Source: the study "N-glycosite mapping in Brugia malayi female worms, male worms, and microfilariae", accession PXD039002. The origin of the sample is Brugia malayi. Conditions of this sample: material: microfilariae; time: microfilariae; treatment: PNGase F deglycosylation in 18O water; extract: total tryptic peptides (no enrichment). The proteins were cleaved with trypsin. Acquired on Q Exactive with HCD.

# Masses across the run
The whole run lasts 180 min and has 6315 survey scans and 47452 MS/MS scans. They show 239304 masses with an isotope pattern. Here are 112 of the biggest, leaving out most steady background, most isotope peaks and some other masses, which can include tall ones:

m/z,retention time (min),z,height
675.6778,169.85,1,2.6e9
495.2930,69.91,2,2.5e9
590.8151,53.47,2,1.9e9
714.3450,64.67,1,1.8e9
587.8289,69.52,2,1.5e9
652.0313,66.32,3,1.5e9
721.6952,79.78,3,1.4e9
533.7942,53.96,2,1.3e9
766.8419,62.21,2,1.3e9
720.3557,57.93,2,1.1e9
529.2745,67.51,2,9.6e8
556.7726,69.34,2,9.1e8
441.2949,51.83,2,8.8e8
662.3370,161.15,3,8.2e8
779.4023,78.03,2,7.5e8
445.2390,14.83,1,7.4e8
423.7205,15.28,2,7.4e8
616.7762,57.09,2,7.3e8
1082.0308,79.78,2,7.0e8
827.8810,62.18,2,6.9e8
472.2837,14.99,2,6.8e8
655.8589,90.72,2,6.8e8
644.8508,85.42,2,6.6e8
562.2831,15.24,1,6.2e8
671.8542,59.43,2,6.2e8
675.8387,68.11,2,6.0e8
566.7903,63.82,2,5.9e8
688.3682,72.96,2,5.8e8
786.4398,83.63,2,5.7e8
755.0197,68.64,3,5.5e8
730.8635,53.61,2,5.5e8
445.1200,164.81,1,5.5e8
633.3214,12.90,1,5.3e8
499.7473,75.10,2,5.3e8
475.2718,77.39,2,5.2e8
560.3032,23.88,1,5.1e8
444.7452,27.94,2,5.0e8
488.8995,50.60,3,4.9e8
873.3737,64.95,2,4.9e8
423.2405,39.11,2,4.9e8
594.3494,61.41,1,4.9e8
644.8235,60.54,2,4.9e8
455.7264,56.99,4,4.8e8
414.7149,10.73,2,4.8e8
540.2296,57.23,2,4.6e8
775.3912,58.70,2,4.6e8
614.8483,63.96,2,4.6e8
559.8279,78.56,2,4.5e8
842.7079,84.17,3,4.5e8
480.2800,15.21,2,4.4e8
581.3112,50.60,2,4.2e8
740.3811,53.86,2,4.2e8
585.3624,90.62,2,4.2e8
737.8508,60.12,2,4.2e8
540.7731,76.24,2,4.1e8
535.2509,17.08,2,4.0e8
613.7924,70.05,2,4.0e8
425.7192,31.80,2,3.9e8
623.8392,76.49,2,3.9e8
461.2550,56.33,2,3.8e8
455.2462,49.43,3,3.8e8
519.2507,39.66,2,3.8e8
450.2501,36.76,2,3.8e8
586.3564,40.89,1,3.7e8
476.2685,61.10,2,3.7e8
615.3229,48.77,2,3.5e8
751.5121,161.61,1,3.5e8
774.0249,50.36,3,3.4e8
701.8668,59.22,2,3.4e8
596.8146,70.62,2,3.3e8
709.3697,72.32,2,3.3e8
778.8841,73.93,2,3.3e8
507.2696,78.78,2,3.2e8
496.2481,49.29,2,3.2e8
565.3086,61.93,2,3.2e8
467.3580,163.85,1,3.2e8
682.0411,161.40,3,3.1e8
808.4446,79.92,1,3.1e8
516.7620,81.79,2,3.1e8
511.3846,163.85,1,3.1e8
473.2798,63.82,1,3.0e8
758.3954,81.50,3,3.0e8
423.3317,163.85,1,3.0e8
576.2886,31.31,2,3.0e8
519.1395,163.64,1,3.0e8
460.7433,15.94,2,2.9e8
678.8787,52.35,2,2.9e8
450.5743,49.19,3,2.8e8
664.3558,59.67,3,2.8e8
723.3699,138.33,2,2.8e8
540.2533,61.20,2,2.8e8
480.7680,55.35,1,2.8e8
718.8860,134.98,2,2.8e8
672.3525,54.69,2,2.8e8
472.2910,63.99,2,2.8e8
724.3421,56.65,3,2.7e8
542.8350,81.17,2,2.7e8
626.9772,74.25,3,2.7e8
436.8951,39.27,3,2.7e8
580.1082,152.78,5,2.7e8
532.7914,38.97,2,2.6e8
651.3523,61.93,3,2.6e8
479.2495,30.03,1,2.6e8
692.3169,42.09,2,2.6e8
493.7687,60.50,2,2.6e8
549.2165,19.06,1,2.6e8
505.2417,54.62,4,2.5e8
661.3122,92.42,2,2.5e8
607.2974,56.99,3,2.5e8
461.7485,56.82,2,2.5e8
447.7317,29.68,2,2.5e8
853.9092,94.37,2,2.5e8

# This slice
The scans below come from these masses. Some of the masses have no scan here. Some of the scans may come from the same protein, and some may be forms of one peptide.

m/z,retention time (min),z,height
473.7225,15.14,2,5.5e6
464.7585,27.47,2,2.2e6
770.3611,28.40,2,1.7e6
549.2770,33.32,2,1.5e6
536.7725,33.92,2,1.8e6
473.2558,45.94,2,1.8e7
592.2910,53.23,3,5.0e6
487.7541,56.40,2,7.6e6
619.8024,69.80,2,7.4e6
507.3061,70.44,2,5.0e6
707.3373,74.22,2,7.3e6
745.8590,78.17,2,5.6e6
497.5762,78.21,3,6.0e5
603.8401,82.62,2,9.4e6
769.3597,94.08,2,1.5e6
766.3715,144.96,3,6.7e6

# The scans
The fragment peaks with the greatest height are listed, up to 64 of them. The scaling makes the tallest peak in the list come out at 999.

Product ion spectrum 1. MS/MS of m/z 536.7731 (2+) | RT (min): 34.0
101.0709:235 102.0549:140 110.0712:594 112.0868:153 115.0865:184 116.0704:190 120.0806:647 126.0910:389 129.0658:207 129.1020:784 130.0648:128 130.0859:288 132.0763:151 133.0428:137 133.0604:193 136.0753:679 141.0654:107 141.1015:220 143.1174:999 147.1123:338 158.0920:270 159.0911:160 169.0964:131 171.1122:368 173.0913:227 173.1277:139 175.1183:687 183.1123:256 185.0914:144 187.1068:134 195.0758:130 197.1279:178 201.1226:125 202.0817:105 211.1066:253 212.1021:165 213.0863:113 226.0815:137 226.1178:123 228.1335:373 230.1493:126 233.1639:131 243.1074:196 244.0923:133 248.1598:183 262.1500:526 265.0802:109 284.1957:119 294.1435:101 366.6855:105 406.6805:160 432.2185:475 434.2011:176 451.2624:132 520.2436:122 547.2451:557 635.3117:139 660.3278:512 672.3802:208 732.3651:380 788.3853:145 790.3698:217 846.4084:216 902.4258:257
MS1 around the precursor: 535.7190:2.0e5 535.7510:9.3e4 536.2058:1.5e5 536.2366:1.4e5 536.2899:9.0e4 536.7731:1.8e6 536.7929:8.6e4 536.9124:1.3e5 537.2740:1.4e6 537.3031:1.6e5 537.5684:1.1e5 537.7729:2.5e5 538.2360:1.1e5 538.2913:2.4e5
Assignments: 175.1183: y1 +R, 432.2185: y3 +QE, 547.2451: y4 +D, 660.3278: y5 +L, 788.3853: y6 +Q, 902.4258: y7 +N, 171.1122: b2 +GL, 158.0920: y1-NH3, 143.1174: a2, 101.0709: Imm-Q, 102.0549: Imm-E, 112.0868: Imm-R-NH3
Peptide candidates:
1. GLNQLDQER (almost certain, 99%)
From: procollagen-proline 4-dioxygenase (bma-dpy-18.1, Q68VC1)

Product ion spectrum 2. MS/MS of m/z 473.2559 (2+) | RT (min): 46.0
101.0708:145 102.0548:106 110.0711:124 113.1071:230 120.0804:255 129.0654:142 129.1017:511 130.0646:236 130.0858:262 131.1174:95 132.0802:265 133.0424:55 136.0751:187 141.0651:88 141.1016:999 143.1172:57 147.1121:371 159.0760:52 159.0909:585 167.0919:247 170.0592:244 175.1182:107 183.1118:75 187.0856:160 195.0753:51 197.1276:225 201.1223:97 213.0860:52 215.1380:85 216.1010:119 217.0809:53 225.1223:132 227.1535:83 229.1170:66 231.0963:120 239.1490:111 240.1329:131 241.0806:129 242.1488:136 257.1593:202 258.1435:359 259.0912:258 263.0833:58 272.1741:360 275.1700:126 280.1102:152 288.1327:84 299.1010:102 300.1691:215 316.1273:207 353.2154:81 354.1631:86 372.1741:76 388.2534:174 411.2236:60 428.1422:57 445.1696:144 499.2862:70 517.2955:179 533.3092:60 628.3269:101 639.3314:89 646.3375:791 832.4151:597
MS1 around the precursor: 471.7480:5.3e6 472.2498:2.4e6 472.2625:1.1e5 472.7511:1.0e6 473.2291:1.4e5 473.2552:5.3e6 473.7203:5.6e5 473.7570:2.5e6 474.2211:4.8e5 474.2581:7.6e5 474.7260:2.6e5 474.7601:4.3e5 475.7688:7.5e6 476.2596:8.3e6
Assignments: 147.1121: y1 +K, 275.1700: y2 +Q, 388.2534: y3 +L, 517.2955: y4 +E, 646.3375: y5 +E, 832.4151: y6 +W, 300.1691: b2 +IW, 129.1017: y1-H2O, 130.0858: y1-NH3, 257.1593: y2-H2O, 258.1435: y2-NH3, 499.2862: y4-H2O, 628.3269: y5-H2O, 272.1741: a2, 354.1631: internal EEL-H2O, 372.1741: internal EEL, 445.1696: internal WEE, 101.0708: Imm-Q, 102.0548: Imm-E, 159.0909: Imm-W
Peptide candidates:
1. IWEELQK (almost certain, 99%)
From: BMA-IFB-1, isoform b (bma-ifb-1, A0A0J9XVJ6)

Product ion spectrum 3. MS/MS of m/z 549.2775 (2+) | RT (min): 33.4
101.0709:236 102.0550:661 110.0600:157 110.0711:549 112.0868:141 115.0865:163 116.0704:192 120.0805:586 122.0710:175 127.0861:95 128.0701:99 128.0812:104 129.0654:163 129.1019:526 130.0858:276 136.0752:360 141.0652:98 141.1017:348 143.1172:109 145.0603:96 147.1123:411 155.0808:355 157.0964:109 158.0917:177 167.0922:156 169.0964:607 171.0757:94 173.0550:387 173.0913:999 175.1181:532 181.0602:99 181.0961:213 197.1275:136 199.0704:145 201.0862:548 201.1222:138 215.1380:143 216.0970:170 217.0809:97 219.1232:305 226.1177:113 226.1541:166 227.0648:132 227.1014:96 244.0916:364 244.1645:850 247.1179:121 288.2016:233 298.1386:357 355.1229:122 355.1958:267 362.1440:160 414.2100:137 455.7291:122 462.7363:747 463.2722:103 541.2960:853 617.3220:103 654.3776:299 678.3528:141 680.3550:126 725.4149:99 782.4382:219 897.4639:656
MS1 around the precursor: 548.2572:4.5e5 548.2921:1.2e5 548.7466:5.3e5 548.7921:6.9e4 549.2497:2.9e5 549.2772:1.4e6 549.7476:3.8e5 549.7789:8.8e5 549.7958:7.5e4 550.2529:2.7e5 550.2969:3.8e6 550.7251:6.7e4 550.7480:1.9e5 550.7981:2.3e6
Assignments: 147.1123: y1 +K, 244.1645: y2 +P, 541.2960: y5 +PAE, 654.3776: y6 +L, 725.4149: y7 +A, 782.4382: y8 +G, 897.4639: y9 +N(deam), 201.0862: b2 +AE, 129.1019: y1-H2O, 130.0858: y1-NH3, 226.1541: y2-H2O, 355.1958: y3-H2O, 355.1229: b4-H2O, 173.0913: a2, 244.0916: internal N(deam)GA, 298.1386: internal PAE, 102.0550: Imm-E
Peptide candidates:
1. AEN(deam)GALPAEPK (almost certain, 99%)
From: Bm6886 (Bm6886, A0A0J9Y302)

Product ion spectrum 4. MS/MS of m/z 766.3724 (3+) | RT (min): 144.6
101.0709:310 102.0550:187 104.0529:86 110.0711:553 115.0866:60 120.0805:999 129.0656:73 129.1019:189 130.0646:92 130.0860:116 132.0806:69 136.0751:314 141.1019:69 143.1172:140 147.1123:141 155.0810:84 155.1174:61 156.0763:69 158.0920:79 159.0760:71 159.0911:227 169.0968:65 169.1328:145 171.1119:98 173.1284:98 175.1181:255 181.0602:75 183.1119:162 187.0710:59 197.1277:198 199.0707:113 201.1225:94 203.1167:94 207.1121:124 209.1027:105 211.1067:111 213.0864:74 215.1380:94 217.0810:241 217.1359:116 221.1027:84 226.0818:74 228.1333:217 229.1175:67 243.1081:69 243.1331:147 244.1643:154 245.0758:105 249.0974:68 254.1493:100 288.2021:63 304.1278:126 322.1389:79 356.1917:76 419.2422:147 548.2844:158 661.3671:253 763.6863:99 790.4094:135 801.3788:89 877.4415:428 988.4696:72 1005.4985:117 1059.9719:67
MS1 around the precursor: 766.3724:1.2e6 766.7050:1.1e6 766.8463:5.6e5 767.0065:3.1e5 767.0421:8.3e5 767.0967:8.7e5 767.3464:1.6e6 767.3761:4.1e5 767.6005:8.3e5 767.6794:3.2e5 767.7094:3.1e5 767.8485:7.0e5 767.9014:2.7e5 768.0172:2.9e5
Assignments: 175.1181: y1 +R, 288.2021: y2 +L, 419.2422: y3 +M, 548.2844: y4 +E, 661.3671: y5 +L, 790.4094: y6 +E, 877.4415: y7 +S, 1005.4985: y8 +Q, 228.1333: b2 +IN, 356.1917: b3 +Q, 158.0920: y1-NH3, 988.4696: y8-NH3, 211.1067: b2-NH3, 101.0709: Imm-Q, 102.0550: Imm-E, 104.0529: Imm-M, 110.0711: Imm-H, 159.0911: Imm-W
Peptide candidates:
1. INQWQHAIDDAQSELEMLR (almost certain, 99%)
From: BMA-IFB-1, isoform b (bma-ifb-1, A0A0J9XVJ6)

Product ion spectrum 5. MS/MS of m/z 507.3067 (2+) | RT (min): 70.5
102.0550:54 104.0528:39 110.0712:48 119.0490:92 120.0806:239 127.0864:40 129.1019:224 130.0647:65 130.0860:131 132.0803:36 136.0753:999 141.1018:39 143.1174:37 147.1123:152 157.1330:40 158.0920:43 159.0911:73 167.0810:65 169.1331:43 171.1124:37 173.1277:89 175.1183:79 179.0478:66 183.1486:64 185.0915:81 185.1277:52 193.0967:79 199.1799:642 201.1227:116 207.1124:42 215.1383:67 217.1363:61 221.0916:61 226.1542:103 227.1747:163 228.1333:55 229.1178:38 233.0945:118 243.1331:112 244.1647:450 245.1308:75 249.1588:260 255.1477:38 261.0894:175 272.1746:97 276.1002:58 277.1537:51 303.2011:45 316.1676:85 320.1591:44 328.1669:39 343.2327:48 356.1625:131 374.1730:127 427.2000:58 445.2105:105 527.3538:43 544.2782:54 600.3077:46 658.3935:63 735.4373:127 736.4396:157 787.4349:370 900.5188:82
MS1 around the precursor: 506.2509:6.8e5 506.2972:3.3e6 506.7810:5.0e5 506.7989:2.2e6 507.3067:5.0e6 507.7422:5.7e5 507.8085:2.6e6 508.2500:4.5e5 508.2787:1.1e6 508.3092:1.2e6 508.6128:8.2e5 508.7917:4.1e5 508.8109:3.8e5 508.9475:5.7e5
Assignments: 147.1123: y1 +K, 244.1647: y2 +P, 343.2327: y3 +V, 527.3538: y5 +LA, 658.3935: y6 +M, 787.4349: y7 +E, 900.5188: y8 +I, 227.1747: b2 +II, 129.1019: y1-H2O, 130.0860: y1-NH3, 226.1542: y2-H2O, 199.1799: a2, 316.1676: internal MLA, 356.1625: internal IEM-H2O, 374.1730: internal IEM, 445.2105: internal EMLA, 102.0550: Imm-E, 104.0528: Imm-M
Peptide candidates:
1. IIEMLAVPK (almost certain, 99%)
From: procollagen-proline 4-dioxygenase (bma-dpy-18.1, Q68VC1)

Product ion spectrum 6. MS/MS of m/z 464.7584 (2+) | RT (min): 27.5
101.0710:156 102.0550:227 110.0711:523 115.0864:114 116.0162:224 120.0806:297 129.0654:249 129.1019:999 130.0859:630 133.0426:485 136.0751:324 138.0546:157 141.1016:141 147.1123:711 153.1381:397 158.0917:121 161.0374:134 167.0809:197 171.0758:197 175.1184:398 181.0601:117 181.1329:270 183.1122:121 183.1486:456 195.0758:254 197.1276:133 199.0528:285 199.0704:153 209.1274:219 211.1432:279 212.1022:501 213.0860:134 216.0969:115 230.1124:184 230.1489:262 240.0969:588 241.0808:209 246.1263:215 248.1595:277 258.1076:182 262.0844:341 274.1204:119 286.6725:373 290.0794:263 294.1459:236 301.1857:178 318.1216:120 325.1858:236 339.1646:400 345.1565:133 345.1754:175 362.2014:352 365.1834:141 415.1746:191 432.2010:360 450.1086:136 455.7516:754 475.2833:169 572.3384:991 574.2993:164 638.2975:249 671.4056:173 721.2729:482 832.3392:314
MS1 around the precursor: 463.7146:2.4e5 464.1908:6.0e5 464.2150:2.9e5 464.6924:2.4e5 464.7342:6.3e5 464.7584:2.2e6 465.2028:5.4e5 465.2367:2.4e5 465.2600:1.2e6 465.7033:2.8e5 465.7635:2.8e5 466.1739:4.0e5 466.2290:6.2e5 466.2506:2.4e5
Assignments: 147.1123: y1 +K, 248.1595: y2 +T, 362.2014: y3 +N, 475.2833: y4 +I, 572.3384: y5 +P, 286.6725: y5++, 671.4056: y6 +V, 258.1076: b2 +QE, 129.1019: y1-H2O, 130.0859: y1-NH3, 230.1489: y2-H2O, 345.1754: y3-NH3, 240.0969: b2-H2O, 241.0808: b2-NH3, 339.1646: b3-H2O, 101.0710: a1, 230.1124: a2, 455.7516: p-H2O++, 325.1858: internal PIN, 102.0550: Imm-E
Peptide candidates:
1. QEVPINTK (almost certain, 99%)
From: procollagen-proline 4-dioxygenase (bma-dpy-18.1, Q68VC1)

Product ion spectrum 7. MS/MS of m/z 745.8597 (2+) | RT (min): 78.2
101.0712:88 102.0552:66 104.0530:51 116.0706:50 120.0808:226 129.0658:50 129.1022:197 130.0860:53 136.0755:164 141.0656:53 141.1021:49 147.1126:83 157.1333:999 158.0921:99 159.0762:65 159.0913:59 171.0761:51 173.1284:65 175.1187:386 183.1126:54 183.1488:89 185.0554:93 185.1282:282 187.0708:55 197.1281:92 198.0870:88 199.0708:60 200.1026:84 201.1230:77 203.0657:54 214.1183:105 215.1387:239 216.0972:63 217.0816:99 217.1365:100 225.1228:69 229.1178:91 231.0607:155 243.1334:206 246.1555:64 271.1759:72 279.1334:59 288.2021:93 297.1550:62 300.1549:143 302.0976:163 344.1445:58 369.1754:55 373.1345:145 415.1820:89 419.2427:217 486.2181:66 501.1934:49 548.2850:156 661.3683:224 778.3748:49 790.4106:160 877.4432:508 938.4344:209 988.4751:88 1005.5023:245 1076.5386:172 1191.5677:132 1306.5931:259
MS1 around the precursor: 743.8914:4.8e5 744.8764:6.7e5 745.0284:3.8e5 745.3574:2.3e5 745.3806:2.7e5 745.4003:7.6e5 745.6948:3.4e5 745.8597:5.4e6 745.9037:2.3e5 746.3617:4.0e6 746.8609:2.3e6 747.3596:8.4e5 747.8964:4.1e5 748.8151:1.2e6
Compared with scan 4, the neutral mass is about 806.39 Da lighter. Shared peaks include that scan's y1, y2, y3, y4, y5, y6, y7 and y8.
Assignments: 175.1187: y1 +R, 288.2021: y2 +L, 419.2427: y3 +M, 548.2850: y4 +E, 661.3683: y5 +L, 790.4106: y6 +E, 877.4432: y7 +S, 1005.5023: y8 +Q, 1076.5386: y9 +A, 1191.5677: y10 +D, 1306.5931: y11 +D, 185.1282: b2 +AI, 300.1549: b3 +D, 415.1820: b4 +D, 486.2181: b5 +A, 158.0921: y1-NH3, 271.1759: y2-NH3, 988.4751: y8-NH3, 157.1333: a2, 159.0762: internal DA-CO, 187.0708: internal DA, 198.0870: internal QS-H2O, 199.0708: internal SE-H2O, 200.1026: internal AQ, 201.1230: internal ID-CO, 203.0657: internal DD-CO, 215.1387: internal EL-CO, 216.0972: internal QS, 217.0816: internal SE, 225.1228: internal EL-H2O, 229.1178: internal ID, 231.0607: internal DD, 243.1334: internal EL, 302.0976: internal DDA, 344.1445: internal IDD, 101.0712: Imm-Q, 102.0552: Imm-E, 104.0530: Imm-M
Peptide candidates:
1. AIDDAQSELEMLR (almost certain, 99%)
From: BMA-IFB-1, isoform b (bma-ifb-1, A0A0J9XVJ6)

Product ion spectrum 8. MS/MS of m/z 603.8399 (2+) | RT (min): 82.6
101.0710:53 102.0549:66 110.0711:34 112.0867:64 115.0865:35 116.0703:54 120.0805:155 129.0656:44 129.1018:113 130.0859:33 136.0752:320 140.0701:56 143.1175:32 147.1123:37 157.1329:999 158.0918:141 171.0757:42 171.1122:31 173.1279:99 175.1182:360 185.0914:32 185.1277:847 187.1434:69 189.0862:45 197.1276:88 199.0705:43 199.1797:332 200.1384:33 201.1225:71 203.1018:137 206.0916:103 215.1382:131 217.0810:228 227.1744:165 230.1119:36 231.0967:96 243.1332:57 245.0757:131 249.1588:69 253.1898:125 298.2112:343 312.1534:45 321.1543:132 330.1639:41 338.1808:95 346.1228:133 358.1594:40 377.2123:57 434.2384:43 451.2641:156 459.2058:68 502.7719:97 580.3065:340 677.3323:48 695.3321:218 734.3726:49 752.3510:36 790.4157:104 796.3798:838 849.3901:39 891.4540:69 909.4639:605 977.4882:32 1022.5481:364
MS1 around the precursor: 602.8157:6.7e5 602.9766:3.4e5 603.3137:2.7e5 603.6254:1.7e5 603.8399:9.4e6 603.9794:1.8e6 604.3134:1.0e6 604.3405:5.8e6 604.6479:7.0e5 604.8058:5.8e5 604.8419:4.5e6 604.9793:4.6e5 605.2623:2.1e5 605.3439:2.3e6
Assignments: 175.1182: y1 +R, 338.1808: y2 +Y, 451.2641: y3 +L, 580.3065: y4 +E, 695.3321: y5 +D, 796.3798: y6 +T, 909.4639: y7 +L, 1022.5481: y8 +L, 185.1277: b2 +AL, 298.2112: b3 +L, 158.0918: y1-NH3, 321.1543: y2-NH3, 434.2384: y3-NH3, 891.4540: y7-H2O, 502.7719: y8-H2O++, 157.1329: a2, 187.1434: internal LT-CO, 189.0862: internal TD-CO, 197.1276: internal LT-H2O, 199.0705: internal TD-H2O, 199.1797: internal LL-CO, 215.1382: internal LT, 217.0810: internal TD, 227.1744: internal LL, 243.1332: internal EL, 245.0757: internal DE, 312.1534: internal LTD-H2O, 330.1639: internal LTD, 346.1228: internal TDE, 358.1594: internal DEL, 459.2058: internal LTDE, 102.0549: Imm-E, 112.0867: Imm-R-NH3, 136.0752: Imm-Y
Peptide candidates:
1. ALLLTDELYR (almost certain, 99%)
From: procollagen-proline 4-dioxygenase (bma-dpy-18.1, Q68VC1)

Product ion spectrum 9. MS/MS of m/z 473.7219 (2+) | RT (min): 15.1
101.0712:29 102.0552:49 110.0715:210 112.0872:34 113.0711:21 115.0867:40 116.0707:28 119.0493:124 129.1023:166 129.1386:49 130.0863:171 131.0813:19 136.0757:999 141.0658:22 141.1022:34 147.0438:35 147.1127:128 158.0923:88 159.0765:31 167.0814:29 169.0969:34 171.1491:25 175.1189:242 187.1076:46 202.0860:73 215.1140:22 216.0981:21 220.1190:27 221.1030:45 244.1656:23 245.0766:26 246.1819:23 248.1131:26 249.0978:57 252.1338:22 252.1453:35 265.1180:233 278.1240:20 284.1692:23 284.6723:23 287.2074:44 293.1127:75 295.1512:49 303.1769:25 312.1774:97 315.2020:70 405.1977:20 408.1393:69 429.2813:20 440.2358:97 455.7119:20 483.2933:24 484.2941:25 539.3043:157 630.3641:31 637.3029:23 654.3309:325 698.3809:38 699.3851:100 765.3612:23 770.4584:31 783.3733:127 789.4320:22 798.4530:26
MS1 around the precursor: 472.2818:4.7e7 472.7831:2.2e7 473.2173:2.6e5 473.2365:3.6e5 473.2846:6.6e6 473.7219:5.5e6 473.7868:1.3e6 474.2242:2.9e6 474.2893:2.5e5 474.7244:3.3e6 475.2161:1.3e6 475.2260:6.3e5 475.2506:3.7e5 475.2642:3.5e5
Assignments: 175.1189: y1 +R, 312.1774: y2 +H, 440.2358: y3 +Q, 539.3043: y4 +V, 654.3309: y5 +D, 783.3733: y6 +E, 293.1127: b2 +YE, 408.1393: b3 +D, 158.0923: y1-NH3, 295.1512: y2-NH3, 637.3029: y5-NH3, 765.3612: y6-H2O, 265.1180: a2, 245.0766: internal ED, 101.0712: Imm-Q, 102.0552: Imm-E, 110.0715: Imm-H, 112.0872: Imm-R-NH3, 136.0757: Imm-Y
Peptide candidates:
1. YEDVQHR (almost certain, 99%)
From: BMA-IFB-1, isoform b (bma-ifb-1, A0A0J9XVJ6)

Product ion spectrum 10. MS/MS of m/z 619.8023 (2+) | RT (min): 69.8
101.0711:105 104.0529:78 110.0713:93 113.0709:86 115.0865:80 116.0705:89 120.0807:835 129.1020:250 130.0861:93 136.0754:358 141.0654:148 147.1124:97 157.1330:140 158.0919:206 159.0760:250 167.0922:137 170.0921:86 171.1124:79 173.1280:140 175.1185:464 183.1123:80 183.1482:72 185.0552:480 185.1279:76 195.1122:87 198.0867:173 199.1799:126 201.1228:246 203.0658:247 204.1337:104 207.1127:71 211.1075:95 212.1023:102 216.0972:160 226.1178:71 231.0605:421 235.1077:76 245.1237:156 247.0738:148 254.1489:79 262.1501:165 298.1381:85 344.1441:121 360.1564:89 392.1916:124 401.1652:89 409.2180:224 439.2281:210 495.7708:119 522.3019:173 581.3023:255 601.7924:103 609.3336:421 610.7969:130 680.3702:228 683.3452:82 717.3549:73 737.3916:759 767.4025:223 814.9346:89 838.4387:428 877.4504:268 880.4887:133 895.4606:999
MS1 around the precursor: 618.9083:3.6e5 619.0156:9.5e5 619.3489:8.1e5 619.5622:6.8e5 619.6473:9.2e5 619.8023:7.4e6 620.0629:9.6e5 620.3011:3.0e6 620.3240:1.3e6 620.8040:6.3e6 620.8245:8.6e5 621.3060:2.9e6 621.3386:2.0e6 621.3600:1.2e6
Assignments: 175.1185: y1 +R, 262.1501: y2 +S, 409.2180: y3 +F, 522.3019: y4 +L, 609.3336: y5 +S, 680.3702: y6 +A, 737.3916: y7 +G, 838.4387: y8 +T, 895.4606: y9 +G, 231.0605: b2 +DD, 344.1441: b3 +L, 401.1652: b4 +G, 158.0919: y1-NH3, 245.1237: y2-NH3, 392.1916: y3-NH3, 877.4504: y9-H2O, 439.2281: y9-H2O++, 495.7708: y10-H2O++, 203.0658: a2, 610.7969: p-H2O++, 141.0654: internal GT-H2O, 159.0760: internal GT, 171.1124: internal LG, 173.1280: internal SL-CO, 183.1123: internal SL-H2O, 198.0867: internal GTG-H2O, 201.1228: internal SL, 207.1127: internal FS-CO, 216.0972: internal GTG, 235.1077: internal FS, 120.0807: Imm-F
Peptide candidates:
1. DDLGTGASLFSR (almost certain, 99%)
From: Bm6886 (Bm6886, A0A0J9Y302)

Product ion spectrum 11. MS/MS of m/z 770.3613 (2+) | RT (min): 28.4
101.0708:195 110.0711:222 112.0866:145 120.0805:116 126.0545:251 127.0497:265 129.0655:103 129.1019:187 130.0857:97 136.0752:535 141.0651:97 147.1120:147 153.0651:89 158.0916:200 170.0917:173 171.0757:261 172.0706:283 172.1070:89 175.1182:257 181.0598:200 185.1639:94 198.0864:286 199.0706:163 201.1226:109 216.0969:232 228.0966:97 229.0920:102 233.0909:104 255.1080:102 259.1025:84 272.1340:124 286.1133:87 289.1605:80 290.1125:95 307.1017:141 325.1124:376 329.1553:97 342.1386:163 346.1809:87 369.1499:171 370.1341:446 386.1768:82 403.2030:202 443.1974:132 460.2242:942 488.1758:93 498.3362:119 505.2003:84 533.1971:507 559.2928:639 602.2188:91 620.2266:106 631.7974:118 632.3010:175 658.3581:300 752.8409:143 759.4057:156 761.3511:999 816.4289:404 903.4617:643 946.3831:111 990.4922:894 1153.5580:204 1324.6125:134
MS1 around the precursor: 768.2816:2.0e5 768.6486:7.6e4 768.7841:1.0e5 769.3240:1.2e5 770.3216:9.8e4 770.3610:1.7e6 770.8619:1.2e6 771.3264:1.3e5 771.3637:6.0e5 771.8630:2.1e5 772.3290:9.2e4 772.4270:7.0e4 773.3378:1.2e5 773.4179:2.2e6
Assignments: 175.1182: y1 +R, 289.1605: y3 +GG, 346.1809: y4 +G, 403.2030: y5 +G, 460.2242: y6 +G, 559.2928: y7 +V, 658.3581: y8 +V, 759.4057: y9 +T, 816.4289: y10 +G, 903.4617: y11 +S, 990.4922: y12 +S, 1153.5580: y13 +Y, 1324.6125: y15 +GN, 216.0969: b2 +QS, 158.0916: y1-NH3, 272.1340: y3-NH3, 329.1553: y4-NH3, 386.1768: y5-NH3, 443.1974: y6-NH3, 198.0864: b2-H2O, 199.0706: b2-NH3, 255.1080: b3-H2O, 369.1499: b4-H2O, 370.1341: b4-NH3, 533.1971: b5-NH3, 620.2266: b6-NH3, 101.0708: a1, 761.3511: p-H2O++, 172.0706: internal GN, 201.1226: internal TV, 229.0920: internal GGGG, 259.1025: internal SGN, 112.0866: Imm-R-NH3, 136.0752: Imm-Y
Peptide candidates:
1. QSGNYSSGTVVGGGGGR (almost certain, 99%)
From: BMA-IFB-1, isoform b (bma-ifb-1, A0A0J9XVJ6)

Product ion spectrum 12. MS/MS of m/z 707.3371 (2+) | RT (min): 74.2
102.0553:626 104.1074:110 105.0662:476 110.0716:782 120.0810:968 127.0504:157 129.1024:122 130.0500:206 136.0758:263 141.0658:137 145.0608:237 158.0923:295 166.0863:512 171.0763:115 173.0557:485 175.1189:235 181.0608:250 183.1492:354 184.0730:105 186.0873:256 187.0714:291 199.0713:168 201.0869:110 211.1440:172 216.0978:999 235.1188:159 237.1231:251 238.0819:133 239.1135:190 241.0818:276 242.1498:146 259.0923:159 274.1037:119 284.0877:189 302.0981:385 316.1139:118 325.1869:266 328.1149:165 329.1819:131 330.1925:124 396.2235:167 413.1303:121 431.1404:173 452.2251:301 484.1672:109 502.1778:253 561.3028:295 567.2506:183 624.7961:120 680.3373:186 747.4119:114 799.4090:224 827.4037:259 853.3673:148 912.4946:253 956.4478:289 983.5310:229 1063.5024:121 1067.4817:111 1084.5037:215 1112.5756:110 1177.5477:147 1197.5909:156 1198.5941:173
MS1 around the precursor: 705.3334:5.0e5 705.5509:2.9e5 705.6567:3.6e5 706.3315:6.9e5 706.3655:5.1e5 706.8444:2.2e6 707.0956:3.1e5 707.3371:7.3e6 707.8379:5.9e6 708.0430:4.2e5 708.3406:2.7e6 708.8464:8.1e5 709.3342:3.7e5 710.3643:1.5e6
Assignments: 166.0863: y1 +F, 237.1231: y2 +A, 561.3028: y5 +PIN, 799.4090: y7 +TH, 912.4946: y8 +I, 983.5310: y9 +A, 1112.5756: y10 +E, 173.0557: b2 +DG, 302.0981: b3 +E, 431.1404: b4 +E, 502.1778: b5 +A, 853.3673: b8 +ITH, 1063.5024: b10 +PI, 1177.5477: b11 +N, 624.7961: b12++ +A, 284.0877: b3-H2O, 413.1303: b4-H2O, 484.1672: b5-H2O, 145.0608: a2, 274.1037: a3, 316.1139: internal GEE, 325.1869: internal PIN, 396.2235: internal PINA, 102.0553: Imm-E, 110.0716: Imm-H, 120.0810: Imm-F
Peptide candidates:
1. DGEEAITHPINAF (almost certain, 99%)
From: procollagen-proline 4-dioxygenase (bma-dpy-18.1, Q68VC1)

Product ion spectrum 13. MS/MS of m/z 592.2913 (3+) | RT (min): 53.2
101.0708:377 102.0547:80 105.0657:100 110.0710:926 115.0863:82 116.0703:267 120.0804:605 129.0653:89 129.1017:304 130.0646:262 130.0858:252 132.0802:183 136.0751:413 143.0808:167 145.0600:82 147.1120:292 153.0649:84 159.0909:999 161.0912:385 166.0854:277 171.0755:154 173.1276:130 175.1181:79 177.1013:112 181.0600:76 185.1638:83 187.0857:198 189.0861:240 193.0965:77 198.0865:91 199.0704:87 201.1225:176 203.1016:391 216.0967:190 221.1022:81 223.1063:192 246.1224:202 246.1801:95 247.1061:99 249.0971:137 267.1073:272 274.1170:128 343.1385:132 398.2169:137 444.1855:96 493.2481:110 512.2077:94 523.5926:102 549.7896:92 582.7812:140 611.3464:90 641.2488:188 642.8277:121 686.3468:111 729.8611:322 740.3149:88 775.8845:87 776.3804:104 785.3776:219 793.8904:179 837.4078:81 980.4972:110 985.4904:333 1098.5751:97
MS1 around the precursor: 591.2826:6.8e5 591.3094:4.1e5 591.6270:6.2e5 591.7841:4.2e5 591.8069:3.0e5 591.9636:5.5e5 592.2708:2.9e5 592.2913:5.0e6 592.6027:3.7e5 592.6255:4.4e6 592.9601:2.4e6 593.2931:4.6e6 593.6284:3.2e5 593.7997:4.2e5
Assignments: 147.1120: y1 +K, 246.1801: y2 +V, 173.1276: y3++ +V, 611.3464: y5 +HE, 985.4904: y9, 493.2481: y9++, 1098.5751: y10 +L, 549.7896: y10++, 642.8277: y11++ +W, 686.3468: y12++ +S, 729.8611: y13++ +S, 793.8904: y14++ +Q, 837.4078: y15++ +S, 189.0861: b2 +TS, 129.1017: y1-H2O, 130.0858: y1-NH3, 785.3776: y14-NH3++, 171.0755: b2-H2O, 161.0912: a2, 145.0600: internal GS, 198.0865: internal SQ-H2O, 216.0967: internal SQ, 246.1224: internal SW-CO, 249.0971: internal EH-H2O, 267.1073: internal EH, 274.1170: internal SW, 101.0708: Imm-Q, 102.0547: Imm-E, 110.0710: Imm-H, 159.0909: Imm-W
Peptide candidates:
1. TSQSSWLGSTEHEVVK (almost certain, 99%)
From: procollagen-proline 4-dioxygenase (bma-dpy-18.1, Q68VC1)

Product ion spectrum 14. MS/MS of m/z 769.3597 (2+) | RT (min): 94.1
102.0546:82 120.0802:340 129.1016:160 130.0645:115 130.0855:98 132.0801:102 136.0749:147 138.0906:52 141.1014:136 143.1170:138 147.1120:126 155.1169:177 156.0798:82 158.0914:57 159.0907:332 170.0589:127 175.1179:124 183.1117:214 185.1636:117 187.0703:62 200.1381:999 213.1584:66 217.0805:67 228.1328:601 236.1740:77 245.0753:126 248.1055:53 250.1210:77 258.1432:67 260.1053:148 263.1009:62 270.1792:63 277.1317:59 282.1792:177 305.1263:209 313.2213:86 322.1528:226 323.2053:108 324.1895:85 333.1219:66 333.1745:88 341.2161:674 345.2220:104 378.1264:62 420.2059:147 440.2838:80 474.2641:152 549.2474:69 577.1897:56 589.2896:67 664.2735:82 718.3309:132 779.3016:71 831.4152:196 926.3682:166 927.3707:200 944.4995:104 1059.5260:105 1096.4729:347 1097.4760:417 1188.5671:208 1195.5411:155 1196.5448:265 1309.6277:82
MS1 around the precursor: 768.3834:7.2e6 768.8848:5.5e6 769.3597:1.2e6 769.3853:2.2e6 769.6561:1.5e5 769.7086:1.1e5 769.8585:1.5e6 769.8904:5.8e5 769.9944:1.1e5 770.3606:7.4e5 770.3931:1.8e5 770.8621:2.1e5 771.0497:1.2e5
Assignments: 175.1179: y1 +R, 345.2220: y3 +GI, 474.2641: y4 +E, 589.2896: y5 +D, 718.3309: y6 +E, 831.4152: y7 +L, 944.4995: y8 +L, 1059.5260: y9 +D, 1188.5671: y10 +E, 158.0914: y1-NH3, 322.1528: a2, 102.0546: Imm-E, 136.0749: Imm-Y, 159.0907: Imm-W
Peptide candidates:
1. WYEDLLEDEGIR (almost certain, 99%)
From: procollagen-proline 4-dioxygenase (bma-dpy-18.1, Q68VC1)
Probable second peptide in the scan: NLLVGIFDDESGEK [z=2] - 147.1120: y1, 228.1328: b2, 333.1745: y3, 341.2161: b3, 420.2059: y4, 440.2838: b4, 549.2474: y5, 664.2735: y6, 779.3016: y7, 926.3682: y8, 1096.4729: y10, 1195.5411: y11

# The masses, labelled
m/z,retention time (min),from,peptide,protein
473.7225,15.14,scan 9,YEDVQHR,bma-ifb-1
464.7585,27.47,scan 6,QEVPINTK,bma-dpy-18.1
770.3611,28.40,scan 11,QSGNYSSGTVVGGGGGR,bma-ifb-1
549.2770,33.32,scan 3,AEN(deam)GALPAEPK,Bm6886 (A0A0J9Y302)
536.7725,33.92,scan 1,GLNQLDQER,bma-dpy-18.1
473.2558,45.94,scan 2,IWEELQK,bma-ifb-1
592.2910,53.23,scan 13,TSQSSWLGSTEHEVVK,bma-dpy-18.1
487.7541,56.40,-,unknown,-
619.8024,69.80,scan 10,DDLGTGASLFSR,Bm6886 (A0A0J9Y302)
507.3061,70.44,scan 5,IIEMLAVPK,bma-dpy-18.1
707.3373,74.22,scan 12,DGEEAITHPINAF,bma-dpy-18.1
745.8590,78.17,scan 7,AIDDAQSELEMLR,bma-ifb-1
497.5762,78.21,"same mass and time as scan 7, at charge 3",AIDDAQSELEMLR,bma-ifb-1
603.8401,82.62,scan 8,ALLLTDELYR,bma-dpy-18.1
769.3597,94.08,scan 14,WYEDLLEDEGIR,bma-dpy-18.1
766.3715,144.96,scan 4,INQWQHAIDDAQSELEMLR,bma-ifb-1

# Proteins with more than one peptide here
- Scans 1, 5, 6, 8, 12, 13 and 14: 7 peptides of procollagen-proline 4-dioxygenase (bma-dpy-18.1, Q68VC1). These scans cover residues 71-83, 227-236, 250-261, 291-298, 344-352, 373-388 and 520-528 of its 551 residues.
- Scans 2, 4, 7, 9 and 11: 5 peptides of BMA-IFB-1, isoform b (bma-ifb-1, A0A0J9XVJ6). These scans cover residues 32-48, 172-178, 186-204 and 224-230 of its 591 residues.
- Scans 3 and 10: 2 peptides of Bm6886 (Bm6886, A0A0J9Y302). These scans cover residues 44-55 and 280-290 of its 293 residues.